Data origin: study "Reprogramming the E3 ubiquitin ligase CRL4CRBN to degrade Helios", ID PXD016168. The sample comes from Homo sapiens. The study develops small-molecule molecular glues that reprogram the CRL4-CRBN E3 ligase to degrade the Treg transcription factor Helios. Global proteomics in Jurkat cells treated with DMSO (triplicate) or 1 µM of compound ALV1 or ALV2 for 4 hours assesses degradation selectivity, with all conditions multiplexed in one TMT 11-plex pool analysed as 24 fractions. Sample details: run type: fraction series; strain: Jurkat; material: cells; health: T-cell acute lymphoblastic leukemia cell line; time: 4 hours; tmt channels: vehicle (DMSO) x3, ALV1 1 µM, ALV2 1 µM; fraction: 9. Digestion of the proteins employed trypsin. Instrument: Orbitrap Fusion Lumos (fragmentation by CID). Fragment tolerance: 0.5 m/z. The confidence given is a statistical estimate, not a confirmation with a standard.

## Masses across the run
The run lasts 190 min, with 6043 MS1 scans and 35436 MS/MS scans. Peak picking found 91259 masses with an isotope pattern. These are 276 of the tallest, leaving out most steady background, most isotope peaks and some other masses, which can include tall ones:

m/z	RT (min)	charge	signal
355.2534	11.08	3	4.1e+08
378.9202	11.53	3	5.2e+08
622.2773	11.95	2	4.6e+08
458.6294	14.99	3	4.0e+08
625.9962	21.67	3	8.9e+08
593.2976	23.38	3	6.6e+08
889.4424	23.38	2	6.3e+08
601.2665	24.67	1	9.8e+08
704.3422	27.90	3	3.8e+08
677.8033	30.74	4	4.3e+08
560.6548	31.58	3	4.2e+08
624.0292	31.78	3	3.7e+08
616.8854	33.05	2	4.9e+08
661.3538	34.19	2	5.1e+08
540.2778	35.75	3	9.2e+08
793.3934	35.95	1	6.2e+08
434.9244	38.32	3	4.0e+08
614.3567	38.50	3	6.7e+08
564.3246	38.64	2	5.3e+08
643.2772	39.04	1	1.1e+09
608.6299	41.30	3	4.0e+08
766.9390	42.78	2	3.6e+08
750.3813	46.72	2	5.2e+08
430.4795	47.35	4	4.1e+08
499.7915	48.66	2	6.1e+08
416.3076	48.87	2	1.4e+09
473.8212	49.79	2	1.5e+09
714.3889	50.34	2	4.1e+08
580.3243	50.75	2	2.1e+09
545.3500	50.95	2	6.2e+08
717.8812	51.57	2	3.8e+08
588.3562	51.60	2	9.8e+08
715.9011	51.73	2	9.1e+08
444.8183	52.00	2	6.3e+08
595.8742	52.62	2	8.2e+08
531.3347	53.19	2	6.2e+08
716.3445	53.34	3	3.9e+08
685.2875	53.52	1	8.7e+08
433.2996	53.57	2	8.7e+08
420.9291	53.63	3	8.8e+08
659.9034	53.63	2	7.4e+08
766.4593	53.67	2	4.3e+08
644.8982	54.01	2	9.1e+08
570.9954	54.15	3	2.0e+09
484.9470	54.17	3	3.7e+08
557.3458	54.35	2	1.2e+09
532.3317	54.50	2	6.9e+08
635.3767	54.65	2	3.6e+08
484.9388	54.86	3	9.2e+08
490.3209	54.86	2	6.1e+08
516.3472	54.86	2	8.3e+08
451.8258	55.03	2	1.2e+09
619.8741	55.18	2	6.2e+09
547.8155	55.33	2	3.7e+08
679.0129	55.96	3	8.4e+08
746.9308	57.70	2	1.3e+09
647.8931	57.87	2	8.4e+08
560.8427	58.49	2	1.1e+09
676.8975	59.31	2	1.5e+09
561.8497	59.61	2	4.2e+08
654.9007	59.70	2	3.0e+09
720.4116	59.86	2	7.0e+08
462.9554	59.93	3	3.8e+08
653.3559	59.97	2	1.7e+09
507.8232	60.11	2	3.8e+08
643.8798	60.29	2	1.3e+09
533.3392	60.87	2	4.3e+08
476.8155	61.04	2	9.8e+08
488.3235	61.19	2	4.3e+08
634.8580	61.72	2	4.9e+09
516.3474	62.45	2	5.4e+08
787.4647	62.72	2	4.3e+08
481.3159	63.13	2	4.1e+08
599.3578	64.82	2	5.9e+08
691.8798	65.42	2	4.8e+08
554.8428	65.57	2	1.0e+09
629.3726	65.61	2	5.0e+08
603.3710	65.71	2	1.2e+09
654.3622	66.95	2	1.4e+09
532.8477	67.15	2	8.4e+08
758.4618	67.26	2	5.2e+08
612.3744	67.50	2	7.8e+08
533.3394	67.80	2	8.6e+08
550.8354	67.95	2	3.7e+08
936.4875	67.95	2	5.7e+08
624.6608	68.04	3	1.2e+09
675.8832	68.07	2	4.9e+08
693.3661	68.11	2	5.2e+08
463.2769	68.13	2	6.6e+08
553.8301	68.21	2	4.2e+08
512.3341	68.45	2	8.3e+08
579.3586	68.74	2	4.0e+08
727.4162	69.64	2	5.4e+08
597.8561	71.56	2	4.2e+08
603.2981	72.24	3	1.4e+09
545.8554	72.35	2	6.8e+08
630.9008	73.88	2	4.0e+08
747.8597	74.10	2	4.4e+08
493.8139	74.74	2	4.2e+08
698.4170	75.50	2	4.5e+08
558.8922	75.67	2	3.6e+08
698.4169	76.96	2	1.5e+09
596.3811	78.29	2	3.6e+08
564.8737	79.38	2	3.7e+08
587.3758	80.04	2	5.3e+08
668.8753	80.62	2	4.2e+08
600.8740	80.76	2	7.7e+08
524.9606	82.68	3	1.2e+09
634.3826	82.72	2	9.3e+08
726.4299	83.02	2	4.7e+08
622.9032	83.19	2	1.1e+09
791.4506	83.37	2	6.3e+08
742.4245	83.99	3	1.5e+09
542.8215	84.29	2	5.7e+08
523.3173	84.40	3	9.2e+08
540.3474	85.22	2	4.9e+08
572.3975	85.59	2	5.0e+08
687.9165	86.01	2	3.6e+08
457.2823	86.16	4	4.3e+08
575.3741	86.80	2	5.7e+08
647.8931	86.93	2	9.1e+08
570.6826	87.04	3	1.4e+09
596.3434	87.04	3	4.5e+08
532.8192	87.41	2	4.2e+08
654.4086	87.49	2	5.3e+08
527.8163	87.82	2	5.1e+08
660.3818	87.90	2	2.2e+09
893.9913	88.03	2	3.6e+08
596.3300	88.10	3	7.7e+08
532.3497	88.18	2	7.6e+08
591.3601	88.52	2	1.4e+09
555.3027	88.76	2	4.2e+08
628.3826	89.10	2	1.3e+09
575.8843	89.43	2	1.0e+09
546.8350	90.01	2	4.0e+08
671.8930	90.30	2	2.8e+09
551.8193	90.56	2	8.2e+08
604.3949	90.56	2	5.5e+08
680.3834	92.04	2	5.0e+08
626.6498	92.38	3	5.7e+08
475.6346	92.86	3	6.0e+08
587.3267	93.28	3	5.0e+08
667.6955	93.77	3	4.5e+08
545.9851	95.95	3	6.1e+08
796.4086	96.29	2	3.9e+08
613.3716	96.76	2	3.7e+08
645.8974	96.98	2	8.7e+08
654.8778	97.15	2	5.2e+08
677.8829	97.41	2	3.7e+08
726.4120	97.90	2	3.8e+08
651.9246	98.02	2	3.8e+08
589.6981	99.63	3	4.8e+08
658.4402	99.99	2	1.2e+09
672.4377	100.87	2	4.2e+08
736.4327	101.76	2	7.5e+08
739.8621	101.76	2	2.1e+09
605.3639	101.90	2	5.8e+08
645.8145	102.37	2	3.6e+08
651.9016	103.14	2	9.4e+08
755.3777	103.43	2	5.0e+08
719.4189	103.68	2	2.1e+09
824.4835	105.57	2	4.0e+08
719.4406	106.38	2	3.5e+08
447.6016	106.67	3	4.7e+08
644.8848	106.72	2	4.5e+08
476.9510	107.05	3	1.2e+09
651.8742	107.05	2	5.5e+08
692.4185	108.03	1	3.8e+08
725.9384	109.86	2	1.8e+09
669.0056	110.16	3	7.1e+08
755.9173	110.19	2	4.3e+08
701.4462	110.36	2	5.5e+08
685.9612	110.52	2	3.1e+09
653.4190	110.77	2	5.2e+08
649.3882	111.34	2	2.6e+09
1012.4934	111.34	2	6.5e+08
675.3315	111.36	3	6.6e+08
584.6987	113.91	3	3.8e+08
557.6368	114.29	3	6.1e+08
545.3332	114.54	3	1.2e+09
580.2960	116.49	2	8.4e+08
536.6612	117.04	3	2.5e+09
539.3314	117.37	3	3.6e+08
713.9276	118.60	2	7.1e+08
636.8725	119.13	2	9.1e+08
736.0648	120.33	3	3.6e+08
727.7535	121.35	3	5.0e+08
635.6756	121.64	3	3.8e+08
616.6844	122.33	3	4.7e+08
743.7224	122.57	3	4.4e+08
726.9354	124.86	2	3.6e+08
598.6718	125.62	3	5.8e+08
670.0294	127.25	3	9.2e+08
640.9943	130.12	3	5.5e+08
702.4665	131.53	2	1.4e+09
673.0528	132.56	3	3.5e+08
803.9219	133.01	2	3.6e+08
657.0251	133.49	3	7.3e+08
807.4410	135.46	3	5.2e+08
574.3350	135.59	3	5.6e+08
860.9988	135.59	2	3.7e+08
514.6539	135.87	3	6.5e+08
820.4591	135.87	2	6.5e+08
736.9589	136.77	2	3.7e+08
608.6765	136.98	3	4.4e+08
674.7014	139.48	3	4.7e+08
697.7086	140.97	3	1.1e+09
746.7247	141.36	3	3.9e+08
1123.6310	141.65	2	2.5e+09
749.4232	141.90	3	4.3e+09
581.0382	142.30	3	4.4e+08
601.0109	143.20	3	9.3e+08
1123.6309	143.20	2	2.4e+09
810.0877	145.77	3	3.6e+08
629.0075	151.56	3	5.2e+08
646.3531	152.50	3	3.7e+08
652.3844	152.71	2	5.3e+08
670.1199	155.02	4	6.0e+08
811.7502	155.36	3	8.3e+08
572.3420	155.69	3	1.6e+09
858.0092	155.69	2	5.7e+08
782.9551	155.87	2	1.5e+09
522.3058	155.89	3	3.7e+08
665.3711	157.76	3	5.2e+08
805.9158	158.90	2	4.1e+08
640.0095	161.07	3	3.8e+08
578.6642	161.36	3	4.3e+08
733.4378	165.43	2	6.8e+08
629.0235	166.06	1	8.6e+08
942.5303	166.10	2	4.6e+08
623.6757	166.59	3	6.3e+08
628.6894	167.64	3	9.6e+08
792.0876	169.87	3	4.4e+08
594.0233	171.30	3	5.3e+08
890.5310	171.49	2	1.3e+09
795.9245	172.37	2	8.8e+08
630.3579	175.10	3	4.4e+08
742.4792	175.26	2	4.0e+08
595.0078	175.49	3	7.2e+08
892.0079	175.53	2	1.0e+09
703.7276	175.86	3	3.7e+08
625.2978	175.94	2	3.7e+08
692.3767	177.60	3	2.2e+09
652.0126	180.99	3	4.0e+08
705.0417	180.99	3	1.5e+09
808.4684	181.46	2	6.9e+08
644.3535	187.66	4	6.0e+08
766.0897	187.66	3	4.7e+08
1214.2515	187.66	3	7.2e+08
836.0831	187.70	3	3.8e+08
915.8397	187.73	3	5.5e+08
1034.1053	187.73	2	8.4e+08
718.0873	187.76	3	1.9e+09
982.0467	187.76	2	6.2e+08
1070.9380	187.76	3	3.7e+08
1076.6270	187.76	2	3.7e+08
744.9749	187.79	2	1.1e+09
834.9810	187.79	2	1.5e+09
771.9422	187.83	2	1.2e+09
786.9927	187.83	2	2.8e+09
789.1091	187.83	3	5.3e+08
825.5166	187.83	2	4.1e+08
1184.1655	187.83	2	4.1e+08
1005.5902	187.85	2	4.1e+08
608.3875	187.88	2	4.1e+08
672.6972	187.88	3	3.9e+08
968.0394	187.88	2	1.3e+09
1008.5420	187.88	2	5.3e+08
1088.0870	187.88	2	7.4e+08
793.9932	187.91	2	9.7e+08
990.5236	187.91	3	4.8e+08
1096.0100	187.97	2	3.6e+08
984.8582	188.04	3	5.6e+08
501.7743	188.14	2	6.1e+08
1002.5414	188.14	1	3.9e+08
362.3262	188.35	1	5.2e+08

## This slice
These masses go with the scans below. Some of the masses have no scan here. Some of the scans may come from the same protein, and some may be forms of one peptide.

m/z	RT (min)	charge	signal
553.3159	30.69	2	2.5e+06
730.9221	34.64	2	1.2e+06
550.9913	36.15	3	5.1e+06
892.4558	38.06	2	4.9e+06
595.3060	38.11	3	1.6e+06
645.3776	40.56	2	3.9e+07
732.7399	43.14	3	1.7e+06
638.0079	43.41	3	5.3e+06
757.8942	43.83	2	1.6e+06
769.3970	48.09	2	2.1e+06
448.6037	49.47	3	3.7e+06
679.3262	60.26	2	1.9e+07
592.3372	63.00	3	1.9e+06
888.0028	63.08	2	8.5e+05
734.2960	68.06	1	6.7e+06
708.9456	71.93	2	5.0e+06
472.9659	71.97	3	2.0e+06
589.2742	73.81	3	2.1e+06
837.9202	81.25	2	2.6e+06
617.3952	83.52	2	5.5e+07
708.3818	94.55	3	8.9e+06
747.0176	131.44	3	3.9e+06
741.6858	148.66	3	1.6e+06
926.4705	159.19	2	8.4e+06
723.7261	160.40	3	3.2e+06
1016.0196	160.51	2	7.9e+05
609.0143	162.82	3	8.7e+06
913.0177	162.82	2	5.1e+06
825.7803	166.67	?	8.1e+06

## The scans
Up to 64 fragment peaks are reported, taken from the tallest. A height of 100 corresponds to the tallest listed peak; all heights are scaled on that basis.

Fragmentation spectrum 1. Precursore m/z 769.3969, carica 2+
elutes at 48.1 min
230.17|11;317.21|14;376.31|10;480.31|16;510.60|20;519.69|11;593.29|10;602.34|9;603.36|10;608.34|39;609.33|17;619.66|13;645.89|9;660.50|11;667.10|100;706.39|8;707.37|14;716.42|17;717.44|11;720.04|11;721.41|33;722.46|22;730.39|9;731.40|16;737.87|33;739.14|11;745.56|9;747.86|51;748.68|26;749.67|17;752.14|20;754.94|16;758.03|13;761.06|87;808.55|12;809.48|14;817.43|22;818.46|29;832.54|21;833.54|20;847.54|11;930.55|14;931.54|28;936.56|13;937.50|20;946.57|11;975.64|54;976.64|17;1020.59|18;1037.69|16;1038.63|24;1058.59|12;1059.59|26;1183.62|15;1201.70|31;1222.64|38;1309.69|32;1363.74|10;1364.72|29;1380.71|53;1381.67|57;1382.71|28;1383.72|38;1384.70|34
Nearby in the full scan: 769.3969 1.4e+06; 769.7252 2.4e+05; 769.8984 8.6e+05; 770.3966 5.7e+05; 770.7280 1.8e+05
Labelled peaks: 317.21 b1, 480.31 b2, 602.34 y4, 608.34 b3, 609.33 b3 M+1, 721.41 b4, 730.39 y5, 808.55 b5, 817.43 y6, 930.55 y7, 936.56 b6, 1020.59 b7-NH3, 1037.69 b7, 1058.59 y8, 1183.62 b8-NH3, 1363.74 b9
Plausible peptides:
  [+229.1629]-SYQLSQTYYR (prob. 99%)
Protein: General transcription factor 3C polypeptide 1 (GTF3C1, Q12789)

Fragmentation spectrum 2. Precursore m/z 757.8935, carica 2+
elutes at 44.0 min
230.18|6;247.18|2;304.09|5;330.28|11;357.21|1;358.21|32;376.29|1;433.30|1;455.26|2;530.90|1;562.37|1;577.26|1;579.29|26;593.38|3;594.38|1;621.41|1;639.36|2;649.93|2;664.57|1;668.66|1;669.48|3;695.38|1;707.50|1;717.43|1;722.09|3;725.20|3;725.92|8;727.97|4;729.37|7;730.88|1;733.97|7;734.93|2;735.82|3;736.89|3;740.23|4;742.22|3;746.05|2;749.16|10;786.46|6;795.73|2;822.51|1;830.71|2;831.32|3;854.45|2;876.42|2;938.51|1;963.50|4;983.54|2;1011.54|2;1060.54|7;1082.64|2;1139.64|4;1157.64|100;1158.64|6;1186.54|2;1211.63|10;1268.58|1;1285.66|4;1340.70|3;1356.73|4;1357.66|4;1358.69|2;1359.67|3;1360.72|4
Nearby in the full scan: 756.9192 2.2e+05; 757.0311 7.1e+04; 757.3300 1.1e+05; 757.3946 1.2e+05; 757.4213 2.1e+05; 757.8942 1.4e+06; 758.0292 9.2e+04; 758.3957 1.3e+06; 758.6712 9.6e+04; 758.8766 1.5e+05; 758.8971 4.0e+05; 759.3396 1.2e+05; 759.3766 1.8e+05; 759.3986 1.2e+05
Labelled peaks: 304.09 y2, 330.28 a1, 358.21 b1, 579.29 y11++, 621.41 b4-H2O, 729.37 y7, 749.16 parent-H2O++, 786.46 b5, 963.50 y9, 983.54 a8, 1011.54 b8, 1060.54 y10, 1082.64 b9, 1139.64 y11-H2O, 1157.64 y11, 1158.64 y11 M+1, 1211.63 b10, 1340.70 b11
Plausible peptides:
  [+229.1629]-QPPSFPGAAEER (prob. 99%)
Protein: General transcription factor 3C polypeptide 1 (GTF3C1, Q12789)

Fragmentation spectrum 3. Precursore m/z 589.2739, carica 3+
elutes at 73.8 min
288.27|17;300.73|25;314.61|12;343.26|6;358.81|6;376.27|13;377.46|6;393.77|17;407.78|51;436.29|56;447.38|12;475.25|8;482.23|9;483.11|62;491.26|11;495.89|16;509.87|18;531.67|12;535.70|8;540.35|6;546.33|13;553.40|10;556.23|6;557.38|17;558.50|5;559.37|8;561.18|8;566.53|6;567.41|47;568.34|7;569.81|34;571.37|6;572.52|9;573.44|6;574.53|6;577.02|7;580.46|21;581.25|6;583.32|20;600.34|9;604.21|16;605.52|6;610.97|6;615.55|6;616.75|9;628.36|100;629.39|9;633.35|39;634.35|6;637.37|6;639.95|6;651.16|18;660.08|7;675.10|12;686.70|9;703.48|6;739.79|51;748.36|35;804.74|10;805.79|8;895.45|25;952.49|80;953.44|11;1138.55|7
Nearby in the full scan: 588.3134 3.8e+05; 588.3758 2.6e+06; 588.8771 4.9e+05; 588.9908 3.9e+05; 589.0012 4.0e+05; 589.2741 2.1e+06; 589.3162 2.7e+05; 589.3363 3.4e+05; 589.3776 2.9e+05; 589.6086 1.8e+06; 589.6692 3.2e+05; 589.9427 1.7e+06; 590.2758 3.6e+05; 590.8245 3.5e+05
Labelled peaks: 314.61 b3++, 343.26 y2-H2O, 407.78 b4++, 436.29 b5++, 475.25 y3, 491.26 b2, 509.87 b6++, 546.33 y4, 567.41 b7++, 569.81 y9++, 583.32 parent-H2O+++, 600.34 a3, 610.97 b8++, 628.36 b3, 629.39 b3 M+1, 633.35 y5, 634.35 y5 M+1, 637.37 b9-H2O++, 703.48 b10++, 748.36 y6, 895.45 y7, 952.49 y8, 953.44 y8 M+1, 1138.55 y9
Plausible peptides:
  [+229.1629]-TC[+57.0215]HWGFDSANWR (prob. 99%)
Protein: Ski oncogene (SKI, P12755)

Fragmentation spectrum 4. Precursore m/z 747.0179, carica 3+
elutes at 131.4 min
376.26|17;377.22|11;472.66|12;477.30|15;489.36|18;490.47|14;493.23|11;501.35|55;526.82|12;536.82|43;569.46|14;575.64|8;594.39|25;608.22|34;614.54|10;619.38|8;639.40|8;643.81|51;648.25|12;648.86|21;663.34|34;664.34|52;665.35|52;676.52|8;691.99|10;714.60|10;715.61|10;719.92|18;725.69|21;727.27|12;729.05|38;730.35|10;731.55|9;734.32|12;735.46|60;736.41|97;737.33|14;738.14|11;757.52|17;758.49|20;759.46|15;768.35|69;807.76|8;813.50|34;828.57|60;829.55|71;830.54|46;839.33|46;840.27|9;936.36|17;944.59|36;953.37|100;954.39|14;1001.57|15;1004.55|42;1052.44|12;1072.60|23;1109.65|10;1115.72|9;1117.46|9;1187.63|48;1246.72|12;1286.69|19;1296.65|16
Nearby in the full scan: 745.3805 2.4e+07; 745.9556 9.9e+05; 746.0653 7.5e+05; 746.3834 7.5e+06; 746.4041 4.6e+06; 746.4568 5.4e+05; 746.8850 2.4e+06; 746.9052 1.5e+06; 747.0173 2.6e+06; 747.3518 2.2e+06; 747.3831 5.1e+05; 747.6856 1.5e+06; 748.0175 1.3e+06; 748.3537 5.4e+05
Labelled peaks: 477.30 y8++, 493.23 y4, 526.82 y9++, 569.46 b3, 594.39 b9++, 608.22 y5, 639.40 y12-H2O++, 643.81 b10++, 648.25 y12++, 691.99 b11-H2O++, 736.41 b12++, 768.35 y6, 813.50 b5, 839.33 y7, 840.27 y7 M+1, 936.36 y8-NH3, 944.59 b6, 953.37 y8, 954.39 y8 M+1, 1001.57 b7, 1004.55 b16++, 1052.44 y9, 1072.60 b8, 1187.63 b9, 1286.69 b10
Plausible peptides:
  [+229.1629]-ILLDEMGADVNAC[+57.0215]DNM[+15.9949]GR (prob. 99%)
Protein: 2-5A-dependent ribonuclease (RNASEL, Q05823)

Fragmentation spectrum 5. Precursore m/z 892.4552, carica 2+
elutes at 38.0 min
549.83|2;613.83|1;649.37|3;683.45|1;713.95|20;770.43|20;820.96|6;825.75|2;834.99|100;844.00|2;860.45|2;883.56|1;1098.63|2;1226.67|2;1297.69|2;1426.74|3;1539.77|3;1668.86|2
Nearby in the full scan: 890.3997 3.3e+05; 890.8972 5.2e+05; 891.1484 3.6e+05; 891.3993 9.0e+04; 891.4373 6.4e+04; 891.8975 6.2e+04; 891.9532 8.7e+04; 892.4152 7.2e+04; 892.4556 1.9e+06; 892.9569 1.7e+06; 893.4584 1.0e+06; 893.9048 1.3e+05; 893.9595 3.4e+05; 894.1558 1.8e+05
Labelled peaks: 649.37 b12++, 683.45 b4, 713.95 b13++, 770.43 b14++, 834.99 b15++, 1098.63 b9, 1226.67 b11, 1297.69 b12, 1426.74 b13, 1539.77 b14, 1668.86 b15
Plausible peptides:
  [+229.1629]-ARPEAAGSEGAAELEP (prob. 99%)
Protein: Ski oncogene (SKI, P12755)

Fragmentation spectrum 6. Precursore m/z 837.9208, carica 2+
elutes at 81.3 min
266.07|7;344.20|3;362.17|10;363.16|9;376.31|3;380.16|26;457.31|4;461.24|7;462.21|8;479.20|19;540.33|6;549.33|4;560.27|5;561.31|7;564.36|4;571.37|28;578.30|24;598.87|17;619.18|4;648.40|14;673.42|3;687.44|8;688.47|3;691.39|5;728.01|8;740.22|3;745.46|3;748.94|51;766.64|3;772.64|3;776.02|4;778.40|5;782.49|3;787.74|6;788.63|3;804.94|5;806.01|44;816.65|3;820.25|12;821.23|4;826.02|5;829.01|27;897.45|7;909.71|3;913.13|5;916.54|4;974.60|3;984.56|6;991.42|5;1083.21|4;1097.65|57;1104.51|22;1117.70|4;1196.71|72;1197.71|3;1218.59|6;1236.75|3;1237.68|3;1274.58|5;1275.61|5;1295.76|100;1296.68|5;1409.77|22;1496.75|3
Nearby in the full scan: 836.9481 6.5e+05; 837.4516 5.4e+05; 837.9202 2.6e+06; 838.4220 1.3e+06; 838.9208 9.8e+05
Labelled peaks: 266.07 y2, 344.20 b1, 362.17 y3-H2O, 380.16 y3, 457.31 b2, 461.24 y4-H2O, 462.21 y4-NH3, 479.20 y4, 560.27 y5-H2O, 561.31 y5-NH3, 571.37 b3, 578.30 y5, 673.42 y6-H2O, 691.39 y6, 778.40 y7, 782.49 b5, 829.01 parent-H2O++, 897.45 b6, 984.56 b7, 1097.65 b8, 1104.51 y10, 1196.71 b9, 1197.71 b9 M+1, 1218.59 y11, 1295.76 b10, 1296.68 b10 M+1, 1409.77 b11, 1496.75 b12
Plausible peptides:
  [+229.1629]-NLNPNDSIVVNSC[+57.0215] (prob. 99%)
Protein: General transcription factor 3C polypeptide 1 (GTF3C1, Q12789)

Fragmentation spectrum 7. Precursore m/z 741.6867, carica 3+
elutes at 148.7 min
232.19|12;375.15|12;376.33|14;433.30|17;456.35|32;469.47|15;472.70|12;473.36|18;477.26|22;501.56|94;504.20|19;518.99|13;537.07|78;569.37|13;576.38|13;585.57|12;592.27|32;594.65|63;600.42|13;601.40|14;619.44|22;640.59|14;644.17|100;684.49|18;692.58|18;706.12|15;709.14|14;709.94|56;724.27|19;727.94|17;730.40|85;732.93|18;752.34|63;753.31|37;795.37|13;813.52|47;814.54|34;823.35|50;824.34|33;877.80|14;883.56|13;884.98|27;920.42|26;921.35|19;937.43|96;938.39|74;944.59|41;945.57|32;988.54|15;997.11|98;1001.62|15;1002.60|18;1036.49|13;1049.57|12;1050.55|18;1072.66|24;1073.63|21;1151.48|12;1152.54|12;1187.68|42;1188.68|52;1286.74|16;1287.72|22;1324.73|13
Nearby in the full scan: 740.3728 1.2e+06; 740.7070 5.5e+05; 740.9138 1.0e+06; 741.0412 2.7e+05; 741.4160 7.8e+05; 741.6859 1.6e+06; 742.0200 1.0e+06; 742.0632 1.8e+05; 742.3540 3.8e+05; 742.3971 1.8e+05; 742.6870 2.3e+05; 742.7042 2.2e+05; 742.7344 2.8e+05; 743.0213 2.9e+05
Against scan 4, the neutral mass is about 15.99 Da lighter. Recurring here: scan 4's b5, b6, b7, b8, b9, b9++, b10 and b10++. Moved by the same mass: scan 4's y4 to 477.26, y5 to 592.27, y6 to 752.34, y7 to 823.35, y8 to 937.43.
Labelled peaks: 232.19 y2, 456.35 b2, 469.47 y8++, 477.26 y4, 518.99 y9++, 569.37 b3, 576.38 y10++, 585.57 b9-H2O++, 592.27 y5, 594.65 b9++, 640.59 y12++, 644.17 b10++, 684.49 b4, 706.12 y13++, 752.34 y6, 753.31 y6 M+1, 813.52 b5, 823.35 y7, 824.34 y7 M+1, 920.42 y8-NH3, 921.35 y8-NH3 M+1, 937.43 y8, 944.59 b6, 1001.62 b7, 1036.49 y9, 1072.66 b8, 1073.63 b8 M+1, 1151.48 y10, 1187.68 b9, 1286.74 b10
Plausible peptides:
  [+229.1629]-ILLDEMGADVNAC[+57.0215]DNMGR (prob. 99%)
Protein: 2-5A-dependent ribonuclease (RNASEL, Q05823)

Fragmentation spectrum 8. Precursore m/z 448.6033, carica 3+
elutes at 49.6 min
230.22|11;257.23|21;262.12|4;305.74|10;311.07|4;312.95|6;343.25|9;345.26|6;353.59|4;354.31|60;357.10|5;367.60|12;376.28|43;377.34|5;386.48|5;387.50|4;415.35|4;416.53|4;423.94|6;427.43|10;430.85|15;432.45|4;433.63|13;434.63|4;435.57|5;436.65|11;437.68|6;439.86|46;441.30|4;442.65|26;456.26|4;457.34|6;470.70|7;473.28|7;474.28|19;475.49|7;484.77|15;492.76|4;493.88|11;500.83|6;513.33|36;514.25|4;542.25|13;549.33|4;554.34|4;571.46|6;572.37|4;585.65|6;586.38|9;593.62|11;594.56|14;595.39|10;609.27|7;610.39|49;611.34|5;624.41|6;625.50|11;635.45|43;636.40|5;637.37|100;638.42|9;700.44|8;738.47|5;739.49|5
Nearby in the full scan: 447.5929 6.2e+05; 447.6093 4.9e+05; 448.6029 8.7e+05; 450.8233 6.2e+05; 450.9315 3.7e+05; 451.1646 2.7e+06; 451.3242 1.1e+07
Labelled peaks: 257.23 y2++, 305.74 y3++, 343.25 b1, 354.31 y4++, 367.60 b4++, 376.28 y1, 377.34 y1 M+1, 442.65 parent-H2O+++, 456.26 b2-H2O, 474.28 b2, 484.77 b6++, 513.33 y2, 514.25 y2 M+1, 610.39 y3, 611.34 y3 M+1, 637.37 b3, 638.42 b3 M+1
Plausible peptides:
  [+229.1629]-LMYPPHK[+229.1629] (prob. 99%)
Protein: Ski oncogene (SKI, P12755)

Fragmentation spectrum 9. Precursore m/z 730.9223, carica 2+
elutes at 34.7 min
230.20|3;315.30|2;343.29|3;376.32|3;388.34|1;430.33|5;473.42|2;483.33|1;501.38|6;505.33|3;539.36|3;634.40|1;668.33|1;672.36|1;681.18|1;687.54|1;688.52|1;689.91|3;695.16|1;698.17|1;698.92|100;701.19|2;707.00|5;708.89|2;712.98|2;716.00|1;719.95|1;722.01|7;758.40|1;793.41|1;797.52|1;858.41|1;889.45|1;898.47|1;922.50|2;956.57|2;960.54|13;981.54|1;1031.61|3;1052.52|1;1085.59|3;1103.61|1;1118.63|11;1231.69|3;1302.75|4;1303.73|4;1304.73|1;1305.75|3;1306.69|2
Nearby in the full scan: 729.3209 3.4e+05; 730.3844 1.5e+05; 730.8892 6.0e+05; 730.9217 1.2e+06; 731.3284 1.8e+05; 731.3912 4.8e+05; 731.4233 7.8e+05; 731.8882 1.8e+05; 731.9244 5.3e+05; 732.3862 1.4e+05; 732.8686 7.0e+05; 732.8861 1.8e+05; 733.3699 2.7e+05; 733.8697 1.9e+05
Labelled peaks: 315.30 a1, 343.29 b1, 376.32 y1, 430.33 b2, 501.38 b3, 505.33 y2, 634.40 y3, 722.01 parent-H2O++, 956.57 b7, 960.54 y6, 1031.61 y7, 1085.59 b8, 1118.63 y8
Plausible peptides:
  [+229.1629]-ISAPTQEEK[+229.1629] (prob. 99%)
Protein: Cytohesin-2 (CYTH2, Q99418)

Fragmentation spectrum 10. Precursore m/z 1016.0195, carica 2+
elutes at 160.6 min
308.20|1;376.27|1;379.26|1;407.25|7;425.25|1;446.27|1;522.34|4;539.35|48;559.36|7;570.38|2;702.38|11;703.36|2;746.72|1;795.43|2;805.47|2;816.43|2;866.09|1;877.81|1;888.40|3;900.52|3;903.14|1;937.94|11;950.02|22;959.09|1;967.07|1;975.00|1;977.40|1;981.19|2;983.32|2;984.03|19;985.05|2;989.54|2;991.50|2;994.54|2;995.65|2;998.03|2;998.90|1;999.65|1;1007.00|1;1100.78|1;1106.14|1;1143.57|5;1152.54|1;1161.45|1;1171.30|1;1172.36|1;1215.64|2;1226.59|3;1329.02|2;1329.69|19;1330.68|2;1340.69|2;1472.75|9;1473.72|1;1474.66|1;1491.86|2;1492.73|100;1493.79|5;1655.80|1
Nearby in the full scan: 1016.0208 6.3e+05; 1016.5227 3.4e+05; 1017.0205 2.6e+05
Labelled peaks: 522.34 y5-NH3, 539.35 y5, 559.36 b3, 702.38 y6, 703.36 y6 M+1, 816.43 b5, 888.40 y8, 1143.57 b8, 1329.69 b10, 1330.68 b10 M+1, 1472.75 y13, 1473.72 y13 M+1, 1492.73 b11, 1493.79 b11 M+1
Plausible peptides:
  [+229.1629]-ESIPC[+57.0215]PTESVYPPLVN (prob. 90%)
Protein: Telomere-associated protein RIF1 (RIF1, Q5UIP0)

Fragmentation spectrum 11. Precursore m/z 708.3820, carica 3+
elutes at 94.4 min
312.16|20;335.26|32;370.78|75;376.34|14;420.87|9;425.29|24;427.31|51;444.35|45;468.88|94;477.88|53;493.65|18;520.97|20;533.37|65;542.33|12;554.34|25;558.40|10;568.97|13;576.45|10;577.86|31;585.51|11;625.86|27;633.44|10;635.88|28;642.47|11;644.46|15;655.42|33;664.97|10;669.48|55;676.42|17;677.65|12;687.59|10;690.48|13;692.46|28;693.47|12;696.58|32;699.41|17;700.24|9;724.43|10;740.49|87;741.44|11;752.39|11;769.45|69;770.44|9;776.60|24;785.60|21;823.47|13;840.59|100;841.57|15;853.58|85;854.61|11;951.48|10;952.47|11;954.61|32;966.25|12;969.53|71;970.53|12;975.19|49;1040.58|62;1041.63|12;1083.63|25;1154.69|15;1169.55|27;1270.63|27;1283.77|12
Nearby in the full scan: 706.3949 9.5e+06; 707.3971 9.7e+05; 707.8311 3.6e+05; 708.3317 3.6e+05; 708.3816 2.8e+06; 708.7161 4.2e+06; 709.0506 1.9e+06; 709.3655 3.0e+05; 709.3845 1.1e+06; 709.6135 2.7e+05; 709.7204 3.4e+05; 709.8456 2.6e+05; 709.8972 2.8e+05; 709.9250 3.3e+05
Labelled peaks: 312.16 y2, 420.87 y7++, 425.29 y3, 444.35 b2, 520.97 y9++, 533.37 b8-H2O++, 542.33 b8++, 554.34 y4, 568.97 b9-H2O++, 576.45 y10-H2O++, 577.86 b9++, 585.51 y10++, 633.44 b10-H2O++, 635.88 y11++, 642.47 b10++, 655.42 y5, 669.48 b4, 692.46 y12++, 740.49 b5, 741.44 b5 M+1, 752.39 y6-NH3, 769.45 y6, 770.44 y6 M+1, 776.60 b13-H2O++, 785.60 b13++, 823.47 y7-NH3, 840.59 y15++ or y7, 853.58 b6, 854.61 b6 M+1, 951.48 y8-H2O, 952.47 y8-NH3, 954.61 b7, 966.25 b16-H2O++, 969.53 y8, 970.53 y8 M+1, 975.19 b16++, 1040.58 y9, 1041.63 y9 M+1, 1083.63 b8, 1154.69 b9, 1169.55 y10, 1270.63 y11, 1283.77 b10
Plausible peptides:
  [+229.1629]-TLPQALTEAEANTEIHR (prob. 99%)
Protein: Zinc finger protein ZFPM1 (ZFPM1, Q8IX07)

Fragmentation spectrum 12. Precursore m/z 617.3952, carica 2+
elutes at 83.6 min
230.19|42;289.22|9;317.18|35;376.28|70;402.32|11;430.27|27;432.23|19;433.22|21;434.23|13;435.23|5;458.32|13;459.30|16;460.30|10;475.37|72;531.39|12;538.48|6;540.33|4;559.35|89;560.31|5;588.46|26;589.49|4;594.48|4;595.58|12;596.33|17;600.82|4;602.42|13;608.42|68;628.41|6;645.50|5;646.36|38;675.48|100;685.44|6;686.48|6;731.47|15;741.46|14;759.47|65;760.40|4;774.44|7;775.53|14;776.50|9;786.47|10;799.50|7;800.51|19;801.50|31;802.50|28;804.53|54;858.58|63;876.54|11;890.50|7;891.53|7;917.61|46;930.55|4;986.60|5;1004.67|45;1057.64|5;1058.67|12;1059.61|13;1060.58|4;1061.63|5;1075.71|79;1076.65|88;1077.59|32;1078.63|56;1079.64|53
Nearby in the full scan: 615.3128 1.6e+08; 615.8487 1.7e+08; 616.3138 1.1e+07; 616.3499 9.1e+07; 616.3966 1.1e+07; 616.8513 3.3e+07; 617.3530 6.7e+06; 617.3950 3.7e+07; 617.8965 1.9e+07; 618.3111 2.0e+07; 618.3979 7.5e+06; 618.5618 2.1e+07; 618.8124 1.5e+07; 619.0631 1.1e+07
Labelled peaks: 289.22 a1, 317.18 b1, 376.28 y1, 402.32 a2, 430.27 b2, 458.32 y2-NH3, 459.30 y6++, 475.37 y2, 531.39 a3, 559.35 b3, 560.31 b3 M+1, 588.46 y3, 589.49 y3 M+1, 608.42 parent-H2O++, 628.41 b4-H2O, 646.36 b4, 675.48 y4, 731.47 a5, 741.46 b5-H2O, 759.47 b5, 760.40 b5 M+1, 786.47 y5-H2O, 804.53 y5, 858.58 b6, 917.61 y6
Plausible peptides:
  [+229.1629]-SLESIVK[+229.1629] (prob. 99%)
Protein: Telomere-associated protein RIF1 (RIF1, Q5UIP0)

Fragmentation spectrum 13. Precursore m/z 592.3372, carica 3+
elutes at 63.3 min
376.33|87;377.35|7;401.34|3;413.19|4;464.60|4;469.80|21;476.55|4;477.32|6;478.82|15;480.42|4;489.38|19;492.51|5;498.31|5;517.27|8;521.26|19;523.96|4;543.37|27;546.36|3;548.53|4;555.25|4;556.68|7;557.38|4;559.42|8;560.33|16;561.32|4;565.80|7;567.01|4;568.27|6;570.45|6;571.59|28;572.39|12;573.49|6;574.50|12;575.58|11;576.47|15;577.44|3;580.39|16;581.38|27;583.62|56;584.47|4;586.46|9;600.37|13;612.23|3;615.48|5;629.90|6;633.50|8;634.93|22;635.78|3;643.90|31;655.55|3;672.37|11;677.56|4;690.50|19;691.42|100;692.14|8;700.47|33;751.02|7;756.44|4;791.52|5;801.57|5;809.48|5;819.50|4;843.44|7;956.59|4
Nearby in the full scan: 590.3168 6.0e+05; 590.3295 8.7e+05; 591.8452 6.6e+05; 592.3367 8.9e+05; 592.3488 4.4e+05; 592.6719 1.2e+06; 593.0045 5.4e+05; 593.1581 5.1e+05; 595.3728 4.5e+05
Labelled peaks: 376.33 y1, 377.35 y1 M+1, 469.80 b8-H2O++, 478.82 b8++, 489.38 y2, 517.27 b3, 543.37 b9++, 559.42 y3-NH3, 560.33 a4, 576.47 y3, 577.44 y3 M+1, 586.46 parent-H2O+++, 600.37 b11++, 615.48 y4-H2O, 629.90 y11++, 633.50 y4, 634.93 b12-H2O++, 643.90 b12++, 690.50 y5, 691.42 b13-H2O++, 700.47 b13++, 756.44 b6, 819.50 y6, 843.44 b7, 956.59 b8
Plausible peptides:
  [+229.1629]-SEAAPASLEGGSLK[+229.1629] (prob. 99%)
Protein: Protein phosphatase Slingshot homolog 1 (SSH1, Q8WYL5)

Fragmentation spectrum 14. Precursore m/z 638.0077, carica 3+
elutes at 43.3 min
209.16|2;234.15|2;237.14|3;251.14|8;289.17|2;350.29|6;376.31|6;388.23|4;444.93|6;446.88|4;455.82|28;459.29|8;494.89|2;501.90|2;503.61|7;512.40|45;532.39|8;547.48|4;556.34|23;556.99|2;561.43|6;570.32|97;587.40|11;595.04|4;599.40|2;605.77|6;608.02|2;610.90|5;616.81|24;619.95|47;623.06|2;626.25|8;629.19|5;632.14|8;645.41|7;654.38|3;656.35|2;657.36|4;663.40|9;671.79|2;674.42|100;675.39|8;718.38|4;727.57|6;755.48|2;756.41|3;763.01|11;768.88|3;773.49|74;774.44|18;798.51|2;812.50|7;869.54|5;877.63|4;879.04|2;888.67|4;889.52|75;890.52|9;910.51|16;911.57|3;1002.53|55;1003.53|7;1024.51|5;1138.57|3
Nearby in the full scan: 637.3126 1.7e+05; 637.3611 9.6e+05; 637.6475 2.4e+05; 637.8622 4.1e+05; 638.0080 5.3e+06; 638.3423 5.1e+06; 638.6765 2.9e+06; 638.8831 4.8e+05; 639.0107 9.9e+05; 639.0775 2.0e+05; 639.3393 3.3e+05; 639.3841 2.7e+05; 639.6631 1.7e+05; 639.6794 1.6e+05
Labelled peaks: 289.17 y2, 388.23 y3, 455.82 y8++, 459.29 y4, 512.40 y9++, 532.39 b3, 587.40 y5, 610.90 b9-H2O++, 619.95 b9++, 632.14 parent-H2O+++, 645.41 b4, 654.38 b10-H2O++, 657.36 y6-NH3, 663.40 b10++, 674.42 y6, 675.39 y6 M+1, 727.57 b11++, 755.48 y7-H2O, 763.01 b12++, 773.49 y7, 812.50 b13++, 869.54 b14++, 889.52 b6, 890.52 b6 M+1, 910.51 y8, 911.57 y8 M+1, 1002.53 b7, 1003.53 b7 M+1, 1138.57 y10
Plausible peptides:
  [+229.1629]-STNIEDLHVSQAVNR (prob. 99%)
Protein: Centrosomal protein 20 (CEP20, Q96NB1)

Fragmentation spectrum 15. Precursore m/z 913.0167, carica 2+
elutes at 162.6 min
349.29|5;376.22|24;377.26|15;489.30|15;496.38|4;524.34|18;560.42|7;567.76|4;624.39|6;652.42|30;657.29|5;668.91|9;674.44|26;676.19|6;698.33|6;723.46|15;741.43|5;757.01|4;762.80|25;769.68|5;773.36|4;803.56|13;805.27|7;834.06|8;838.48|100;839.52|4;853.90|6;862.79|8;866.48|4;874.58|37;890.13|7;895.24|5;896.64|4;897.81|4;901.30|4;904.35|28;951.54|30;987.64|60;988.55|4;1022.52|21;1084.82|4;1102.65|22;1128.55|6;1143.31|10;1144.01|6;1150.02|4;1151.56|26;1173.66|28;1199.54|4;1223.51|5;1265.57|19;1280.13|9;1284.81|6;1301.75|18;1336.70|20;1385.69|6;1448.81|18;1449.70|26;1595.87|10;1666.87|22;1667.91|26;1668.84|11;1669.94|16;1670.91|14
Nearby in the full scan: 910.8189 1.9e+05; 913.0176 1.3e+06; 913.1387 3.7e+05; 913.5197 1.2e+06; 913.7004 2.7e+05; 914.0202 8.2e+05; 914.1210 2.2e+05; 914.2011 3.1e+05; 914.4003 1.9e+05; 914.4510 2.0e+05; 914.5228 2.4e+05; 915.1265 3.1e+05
Labelled peaks: 349.29 a1, 376.22 y1, 377.26 b1, 489.30 y2, 496.38 a2, 524.34 b2, 560.42 y3, 624.39 a3, 652.42 b3, 674.44 y4, 723.46 b4, 803.56 y5, 838.48 b5, 839.52 b5 M+1, 874.58 y6, 904.35 parent-H2O++, 951.54 b6, 987.64 y7, 988.55 y7 M+1, 1022.52 b7, 1102.65 y8, 1151.56 b8, 1173.66 y9, 1265.57 b9, 1284.81 y10-NH3, 1301.75 y10, 1336.70 b10, 1448.81 y11, 1449.70 b11
Plausible peptides:
  [+229.1629]-FFQADIAENALK[+229.1629] (prob. 99%)
Protein: Arginine-hydroxylase NDUFAF5, mitochondrial (NDUFAF5, Q5TEU4)

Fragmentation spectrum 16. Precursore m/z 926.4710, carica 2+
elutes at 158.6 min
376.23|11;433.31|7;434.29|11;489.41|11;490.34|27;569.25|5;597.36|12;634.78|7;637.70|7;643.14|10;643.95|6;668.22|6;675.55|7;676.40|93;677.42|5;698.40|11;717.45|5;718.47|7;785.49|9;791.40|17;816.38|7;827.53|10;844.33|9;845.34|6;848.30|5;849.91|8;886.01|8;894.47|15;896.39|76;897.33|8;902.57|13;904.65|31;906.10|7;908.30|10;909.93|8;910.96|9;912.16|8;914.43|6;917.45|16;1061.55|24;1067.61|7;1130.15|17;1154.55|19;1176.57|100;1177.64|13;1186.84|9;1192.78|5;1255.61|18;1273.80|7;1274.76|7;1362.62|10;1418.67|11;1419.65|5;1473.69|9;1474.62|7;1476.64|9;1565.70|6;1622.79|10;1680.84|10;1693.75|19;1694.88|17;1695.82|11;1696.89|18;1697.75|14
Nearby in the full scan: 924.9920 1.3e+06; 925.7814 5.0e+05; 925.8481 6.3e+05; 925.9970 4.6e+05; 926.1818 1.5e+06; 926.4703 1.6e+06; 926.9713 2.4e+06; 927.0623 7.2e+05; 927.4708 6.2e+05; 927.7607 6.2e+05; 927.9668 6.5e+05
Labelled peaks: 376.23 y1, 433.31 y2, 434.29 b2, 490.34 y3, 597.36 b3, 676.40 y4, 677.42 y4 M+1, 698.40 b4, 785.49 b5, 791.40 y5, 914.43 b6-H2O, 917.45 parent-H2O++, 1061.55 b7, 1067.61 y7, 1154.55 y8, 1176.57 b8, 1177.64 b8 M+1, 1255.61 y9, 1362.62 b9, 1418.67 y10, 1419.65 b10, 1476.64 b11, 1565.70 y11
Plausible peptides:
  [+229.1629]-GFYTSFEDWGGK[+229.1629] (prob. 99%)
Protein: Beta/gamma crystallin domain-containing protein 1 (CRYBG1, Q9Y4K1)

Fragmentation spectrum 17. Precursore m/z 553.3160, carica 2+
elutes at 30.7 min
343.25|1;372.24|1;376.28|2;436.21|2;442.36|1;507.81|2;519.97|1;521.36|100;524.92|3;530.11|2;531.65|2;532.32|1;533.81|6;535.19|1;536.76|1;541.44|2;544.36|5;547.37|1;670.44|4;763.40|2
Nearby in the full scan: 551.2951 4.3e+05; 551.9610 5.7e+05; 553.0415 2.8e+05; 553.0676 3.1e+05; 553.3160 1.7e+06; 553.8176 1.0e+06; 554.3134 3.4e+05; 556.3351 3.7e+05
Labelled peaks: 544.36 parent-H2O++, 670.44 b4
Plausible peptides:
  [+229.1629]-LVVEM[+15.9949]GGR (prob. 90%)
Protein: Large ribosomal subunit protein uL16m (MRPL16, Q9NX20)

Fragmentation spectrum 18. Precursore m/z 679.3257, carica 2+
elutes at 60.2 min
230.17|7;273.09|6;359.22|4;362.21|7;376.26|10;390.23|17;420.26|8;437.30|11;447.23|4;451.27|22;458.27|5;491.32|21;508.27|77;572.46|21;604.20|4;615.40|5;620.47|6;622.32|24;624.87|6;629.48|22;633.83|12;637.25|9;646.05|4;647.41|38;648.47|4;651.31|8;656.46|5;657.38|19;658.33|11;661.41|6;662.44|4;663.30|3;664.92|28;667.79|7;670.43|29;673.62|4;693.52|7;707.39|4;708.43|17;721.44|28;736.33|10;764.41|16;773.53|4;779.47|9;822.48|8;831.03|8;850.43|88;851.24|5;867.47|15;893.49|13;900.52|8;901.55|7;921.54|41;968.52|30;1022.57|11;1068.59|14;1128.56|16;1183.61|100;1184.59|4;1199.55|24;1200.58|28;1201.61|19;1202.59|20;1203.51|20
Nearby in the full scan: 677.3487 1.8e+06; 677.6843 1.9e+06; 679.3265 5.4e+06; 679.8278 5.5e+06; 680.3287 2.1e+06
Labelled peaks: 273.09 y2-NH3, 362.21 a1, 390.23 b1, 420.26 y3-NH3, 437.30 y3, 491.32 b2, 508.27 y4, 604.20 b3-H2O, 622.32 b3, 637.25 y5, 670.43 parent-H2O++, 693.52 a4, 721.44 b4, 736.33 y6, 822.48 a5, 850.43 b5, 851.24 b5 M+1, 867.47 y7, 893.49 a6, 921.54 b6, 968.52 y8, 1068.59 b7, 1183.61 b8, 1184.59 b8 M+1
Plausible peptides:
  [+229.1629]-C[+57.0215]TMVEAFDR (prob. 99%)
Protein: General transcription factor 3C polypeptide 1 (GTF3C1, Q12789)

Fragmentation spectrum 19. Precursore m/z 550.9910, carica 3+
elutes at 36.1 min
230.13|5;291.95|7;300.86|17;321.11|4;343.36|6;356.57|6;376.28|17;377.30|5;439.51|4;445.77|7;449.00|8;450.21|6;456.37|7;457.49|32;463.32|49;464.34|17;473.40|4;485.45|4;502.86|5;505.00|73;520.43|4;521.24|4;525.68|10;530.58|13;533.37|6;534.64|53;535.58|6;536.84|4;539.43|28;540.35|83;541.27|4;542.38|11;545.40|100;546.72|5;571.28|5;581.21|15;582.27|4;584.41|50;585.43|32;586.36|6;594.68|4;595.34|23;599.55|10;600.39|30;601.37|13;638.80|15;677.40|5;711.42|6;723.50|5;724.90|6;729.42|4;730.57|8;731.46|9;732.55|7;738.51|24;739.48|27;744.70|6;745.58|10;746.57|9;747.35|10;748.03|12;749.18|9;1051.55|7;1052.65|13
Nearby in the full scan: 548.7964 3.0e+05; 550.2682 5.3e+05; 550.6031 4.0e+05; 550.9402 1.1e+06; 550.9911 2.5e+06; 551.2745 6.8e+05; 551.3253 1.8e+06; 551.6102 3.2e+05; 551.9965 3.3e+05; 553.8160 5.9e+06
Labelled peaks: 300.86 y3++, 343.36 b1, 376.28 y1, 377.30 y1 M+1, 456.37 b2, 457.49 y6++, 463.32 y2, 464.34 y2 M+1, 534.64 y8++, 545.40 parent-H2O+++, 584.41 b3, 600.39 y3, 601.37 y3 M+1, 638.80 b10++, 711.42 y4-H2O, 729.42 y4, 738.51 b5, 1051.55 b8
Plausible peptides:
  [+229.1629]-LLQPGPSEHSK[+229.1629] (prob. 99%)
Protein: 2-5A-dependent ribonuclease (RNASEL, Q05823)

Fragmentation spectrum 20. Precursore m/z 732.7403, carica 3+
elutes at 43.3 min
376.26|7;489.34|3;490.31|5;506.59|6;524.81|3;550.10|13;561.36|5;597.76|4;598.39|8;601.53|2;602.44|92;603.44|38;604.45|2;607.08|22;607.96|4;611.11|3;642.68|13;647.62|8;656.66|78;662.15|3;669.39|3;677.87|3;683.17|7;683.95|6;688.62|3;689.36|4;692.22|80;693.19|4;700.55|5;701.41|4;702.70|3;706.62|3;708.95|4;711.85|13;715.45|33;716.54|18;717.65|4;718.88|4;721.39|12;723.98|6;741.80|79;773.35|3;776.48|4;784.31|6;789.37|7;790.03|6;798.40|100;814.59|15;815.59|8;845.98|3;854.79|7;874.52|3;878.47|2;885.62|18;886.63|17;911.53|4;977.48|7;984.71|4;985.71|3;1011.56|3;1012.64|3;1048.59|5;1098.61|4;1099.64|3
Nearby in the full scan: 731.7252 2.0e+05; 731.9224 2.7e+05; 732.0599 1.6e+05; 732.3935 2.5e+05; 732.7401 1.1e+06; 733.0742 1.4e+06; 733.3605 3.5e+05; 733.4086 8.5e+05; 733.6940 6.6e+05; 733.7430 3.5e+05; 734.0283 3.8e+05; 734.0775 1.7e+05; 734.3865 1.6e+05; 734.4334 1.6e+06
Labelled peaks: 376.26 y1, 550.10 y8++ or b8++, 602.44 y3, 603.44 y3 M+1, 607.08 b9++, 656.66 b10++, 692.22 b11++, 715.45 y4, 716.54 y4 M+1, 741.80 b12++, 773.35 b5, 798.40 b13++, 814.59 y5, 815.59 y5 M+1, 874.52 b6, 885.62 y6, 984.71 y7, 1011.56 b7, 1098.61 b8, 1099.64 b8 M+1
Plausible peptides:
  [+229.1629]-AETQNTHSNVAVIPEK[+229.1629] (prob. 99%)
Protein: Zinc finger protein 292 (ZNF292, O60281)

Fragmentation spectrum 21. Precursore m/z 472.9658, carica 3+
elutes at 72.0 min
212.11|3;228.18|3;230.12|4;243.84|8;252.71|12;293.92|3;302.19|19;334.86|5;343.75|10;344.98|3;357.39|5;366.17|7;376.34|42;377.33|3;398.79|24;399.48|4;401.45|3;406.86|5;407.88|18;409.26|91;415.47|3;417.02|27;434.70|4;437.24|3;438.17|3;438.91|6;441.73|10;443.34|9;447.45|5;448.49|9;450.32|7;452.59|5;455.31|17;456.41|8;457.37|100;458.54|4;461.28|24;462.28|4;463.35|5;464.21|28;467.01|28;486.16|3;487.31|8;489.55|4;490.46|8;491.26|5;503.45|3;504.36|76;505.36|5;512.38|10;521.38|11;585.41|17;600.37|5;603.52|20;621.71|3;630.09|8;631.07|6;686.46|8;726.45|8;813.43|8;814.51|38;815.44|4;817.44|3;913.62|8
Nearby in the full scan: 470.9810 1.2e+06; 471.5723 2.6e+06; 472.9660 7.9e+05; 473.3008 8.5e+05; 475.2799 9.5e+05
Labelled peaks: 252.71 y2++, 302.19 y3++, 343.75 b4++, 366.17 y4++, 376.34 y1, 377.33 y1 M+1, 398.79 b5-H2O++, 407.88 b5++ or y5-H2O++, 417.02 y5++, 448.49 b6-H2O++, 457.37 b6++, 467.01 parent-H2O+++, 487.31 y2-NH3, 504.36 y2, 505.36 y2 M+1, 512.38 b7-H2O++, 585.41 b3, 603.52 y3, 686.46 b4, 814.51 b5, 815.44 b5 M+1, 913.62 b6
Plausible peptides:
  [+229.1629]-EILTQVQK[+229.1629] (prob. 99%)
Protein: Clusterin-associated protein 1 (CLUAP1, Q96AJ1)

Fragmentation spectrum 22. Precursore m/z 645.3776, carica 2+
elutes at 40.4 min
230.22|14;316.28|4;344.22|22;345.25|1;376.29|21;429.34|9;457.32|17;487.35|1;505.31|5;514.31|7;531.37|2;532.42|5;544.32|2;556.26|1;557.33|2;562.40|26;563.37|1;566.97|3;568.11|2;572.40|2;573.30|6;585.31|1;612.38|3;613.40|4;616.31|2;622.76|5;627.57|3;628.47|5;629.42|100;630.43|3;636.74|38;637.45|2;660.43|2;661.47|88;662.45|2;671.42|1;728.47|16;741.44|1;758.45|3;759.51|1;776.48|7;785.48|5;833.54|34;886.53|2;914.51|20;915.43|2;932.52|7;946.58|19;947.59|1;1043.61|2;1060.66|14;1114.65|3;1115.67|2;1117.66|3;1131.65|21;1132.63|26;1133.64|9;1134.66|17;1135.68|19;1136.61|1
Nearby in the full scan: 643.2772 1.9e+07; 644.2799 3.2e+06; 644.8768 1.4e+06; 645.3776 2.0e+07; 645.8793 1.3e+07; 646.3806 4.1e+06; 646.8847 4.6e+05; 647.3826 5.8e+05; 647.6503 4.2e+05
Labelled peaks: 316.28 a1, 344.22 b1, 376.29 y1, 429.34 a2, 457.32 b2, 505.31 y2, 514.31 b3, 544.32 y3-H2O, 562.40 y3, 563.37 y3 M+1, 612.38 b4-NH3, 629.42 b4, 630.43 b4 M+1, 636.74 parent-H2O++, 661.47 y4, 662.45 y4 M+1, 728.47 b5, 758.45 y5-H2O, 776.48 y5, 785.48 b6, 833.54 y6, 886.53 a7, 914.51 b7, 915.43 b7 M+1, 946.58 y7, 947.59 y7 M+1
Plausible peptides:
  [+229.1629]-NLGDVGEK[+229.1629] (prob. 99%)
Protein: Exosome complex exonuclease RRP44 (DIS3, Q9Y2L1)

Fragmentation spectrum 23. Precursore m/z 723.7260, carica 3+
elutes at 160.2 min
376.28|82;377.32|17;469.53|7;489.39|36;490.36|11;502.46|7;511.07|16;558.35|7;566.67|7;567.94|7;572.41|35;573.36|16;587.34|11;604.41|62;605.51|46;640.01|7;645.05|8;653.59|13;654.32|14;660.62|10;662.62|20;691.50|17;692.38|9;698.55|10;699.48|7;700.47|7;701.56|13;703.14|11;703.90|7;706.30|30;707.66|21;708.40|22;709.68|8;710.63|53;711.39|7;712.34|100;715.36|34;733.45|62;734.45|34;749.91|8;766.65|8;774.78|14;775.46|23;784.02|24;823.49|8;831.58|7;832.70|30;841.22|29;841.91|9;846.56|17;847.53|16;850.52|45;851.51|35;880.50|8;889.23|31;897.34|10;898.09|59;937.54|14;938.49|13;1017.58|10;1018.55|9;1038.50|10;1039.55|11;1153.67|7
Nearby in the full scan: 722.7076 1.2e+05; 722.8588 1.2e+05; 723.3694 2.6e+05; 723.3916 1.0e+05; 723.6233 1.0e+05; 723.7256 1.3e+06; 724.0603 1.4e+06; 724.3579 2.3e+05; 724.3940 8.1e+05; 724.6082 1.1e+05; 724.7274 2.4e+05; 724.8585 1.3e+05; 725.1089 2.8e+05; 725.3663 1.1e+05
Labelled peaks: 376.28 y1, 377.32 y1 M+1, 489.39 y2, 490.36 y2 M+1, 567.94 b9-H2O++, 572.41 b4, 573.36 b4 M+1, 587.34 y3-NH3, 604.41 y3, 653.59 b11-H2O++, 660.62 y10++, 662.62 b11++, 691.50 a5, 733.45 y4, 734.45 y4 M+1, 841.22 b14++, 846.56 y5, 850.52 b6, 897.34 b15++, 937.54 b7, 1017.58 y7, 1038.50 b8
Plausible peptides:
  [+229.1629]-ATGLFMSTNGNLEDLK[+229.1629] (prob. 99%)
Protein: Beta/gamma crystallin domain-containing protein 1 (CRYBG1, Q9Y4K1)

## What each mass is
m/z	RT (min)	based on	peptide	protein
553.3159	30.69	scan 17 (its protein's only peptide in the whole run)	[+229.1629]-LVVEM[+15.9949]GGR	MRPL16 (rests on one peptide)
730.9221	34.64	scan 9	[+229.1629]-ISAPTQEEK[+229.1629]	CYTH2
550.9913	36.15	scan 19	[+229.1629]-LLQPGPSEHSK[+229.1629]	RNASEL
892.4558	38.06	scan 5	[+229.1629]-ARPEAAGSEGAAELEP	SKI
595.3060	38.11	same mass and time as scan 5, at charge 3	[+229.1629]-ARPEAAGSEGAAELEP	SKI
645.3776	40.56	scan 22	[+229.1629]-NLGDVGEK[+229.1629]	DIS3
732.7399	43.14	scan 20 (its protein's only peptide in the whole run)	[+229.1629]-AETQNTHSNVAVIPEK[+229.1629]	ZNF292 (rests on one peptide)
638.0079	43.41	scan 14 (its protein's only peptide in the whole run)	[+229.1629]-STNIEDLHVSQAVNR	CEP20 (rests on one peptide)
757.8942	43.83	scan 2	[+229.1629]-QPPSFPGAAEER	GTF3C1
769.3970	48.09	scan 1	[+229.1629]-SYQLSQTYYR	GTF3C1
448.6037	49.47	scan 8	[+229.1629]-LMYPPHK[+229.1629]	SKI
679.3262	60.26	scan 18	[+229.1629]-C[+57.0215]TMVEAFDR	GTF3C1
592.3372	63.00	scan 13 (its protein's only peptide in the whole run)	[+229.1629]-SEAAPASLEGGSLK[+229.1629]	SSH1 (rests on one peptide)
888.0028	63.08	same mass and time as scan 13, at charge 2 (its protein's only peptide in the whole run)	[+229.1629]-SEAAPASLEGGSLK[+229.1629]	SSH1 (rests on one peptide)
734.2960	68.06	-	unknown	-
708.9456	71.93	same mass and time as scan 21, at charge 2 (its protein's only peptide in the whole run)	[+229.1629]-EILTQVQK[+229.1629]	CLUAP1 (rests on one peptide)
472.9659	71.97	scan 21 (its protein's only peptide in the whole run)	[+229.1629]-EILTQVQK[+229.1629]	CLUAP1 (rests on one peptide)
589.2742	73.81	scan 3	[+229.1629]-TC[+57.0215]HWGFDSANWR	SKI
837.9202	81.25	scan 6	[+229.1629]-NLNPNDSIVVNSC[+57.0215]	GTF3C1
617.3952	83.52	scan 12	[+229.1629]-SLESIVK[+229.1629]	RIF1
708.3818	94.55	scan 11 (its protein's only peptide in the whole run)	[+229.1629]-TLPQALTEAEANTEIHR	ZFPM1 (rests on one peptide)
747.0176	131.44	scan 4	[+229.1629]-ILLDEMGADVNAC[+57.0215]DNM[+15.9949]GR	RNASEL
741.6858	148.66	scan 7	[+229.1629]-ILLDEMGADVNAC[+57.0215]DNMGR	RNASEL
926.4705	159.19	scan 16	[+229.1629]-GFYTSFEDWGGK[+229.1629]	CRYBG1
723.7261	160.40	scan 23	[+229.1629]-ATGLFMSTNGNLEDLK[+229.1629]	CRYBG1
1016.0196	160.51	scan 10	[+229.1629]-ESIPC[+57.0215]PTESVYPPLVN	RIF1
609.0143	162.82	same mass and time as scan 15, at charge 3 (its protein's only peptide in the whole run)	[+229.1629]-FFQADIAENALK[+229.1629]	NDUFAF5 (rests on one peptide)
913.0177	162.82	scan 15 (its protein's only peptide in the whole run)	[+229.1629]-FFQADIAENALK[+229.1629]	NDUFAF5 (rests on one peptide)
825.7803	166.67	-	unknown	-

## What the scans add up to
- Scans 1, 2, 6 and 18: 4 peptides of General transcription factor 3C polypeptide 1 (GTF3C1, Q12789). These scans cover residues 136-144, 531-542, 1500-1509 and 1661-1673 of its 2109 residues.
- Scans 3, 5 and 8: 3 peptides of Ski oncogene (SKI, P12755). These scans cover residues 252-258, 271-282 and 713-728 of its 728 residues.
- Scans 4, 7 and 19: 2 peptides of 2-5A-dependent ribonuclease (RNASEL, Q05823). These scans cover residues 186-203 and 617-627 of its 741 residues.
- Scans 10 and 12: 2 peptides of Telomere-associated protein RIF1 (RIF1, Q5UIP0). These scans cover residues 533-539 and 2282-2297 of its 2472 residues.
- Scans 16 and 23: 2 peptides of Beta/gamma crystallin domain-containing protein 1 (CRYBG1, Q9Y4K1). These scans cover residues 1790-1801 and 2004-2019 of its 2131 residues.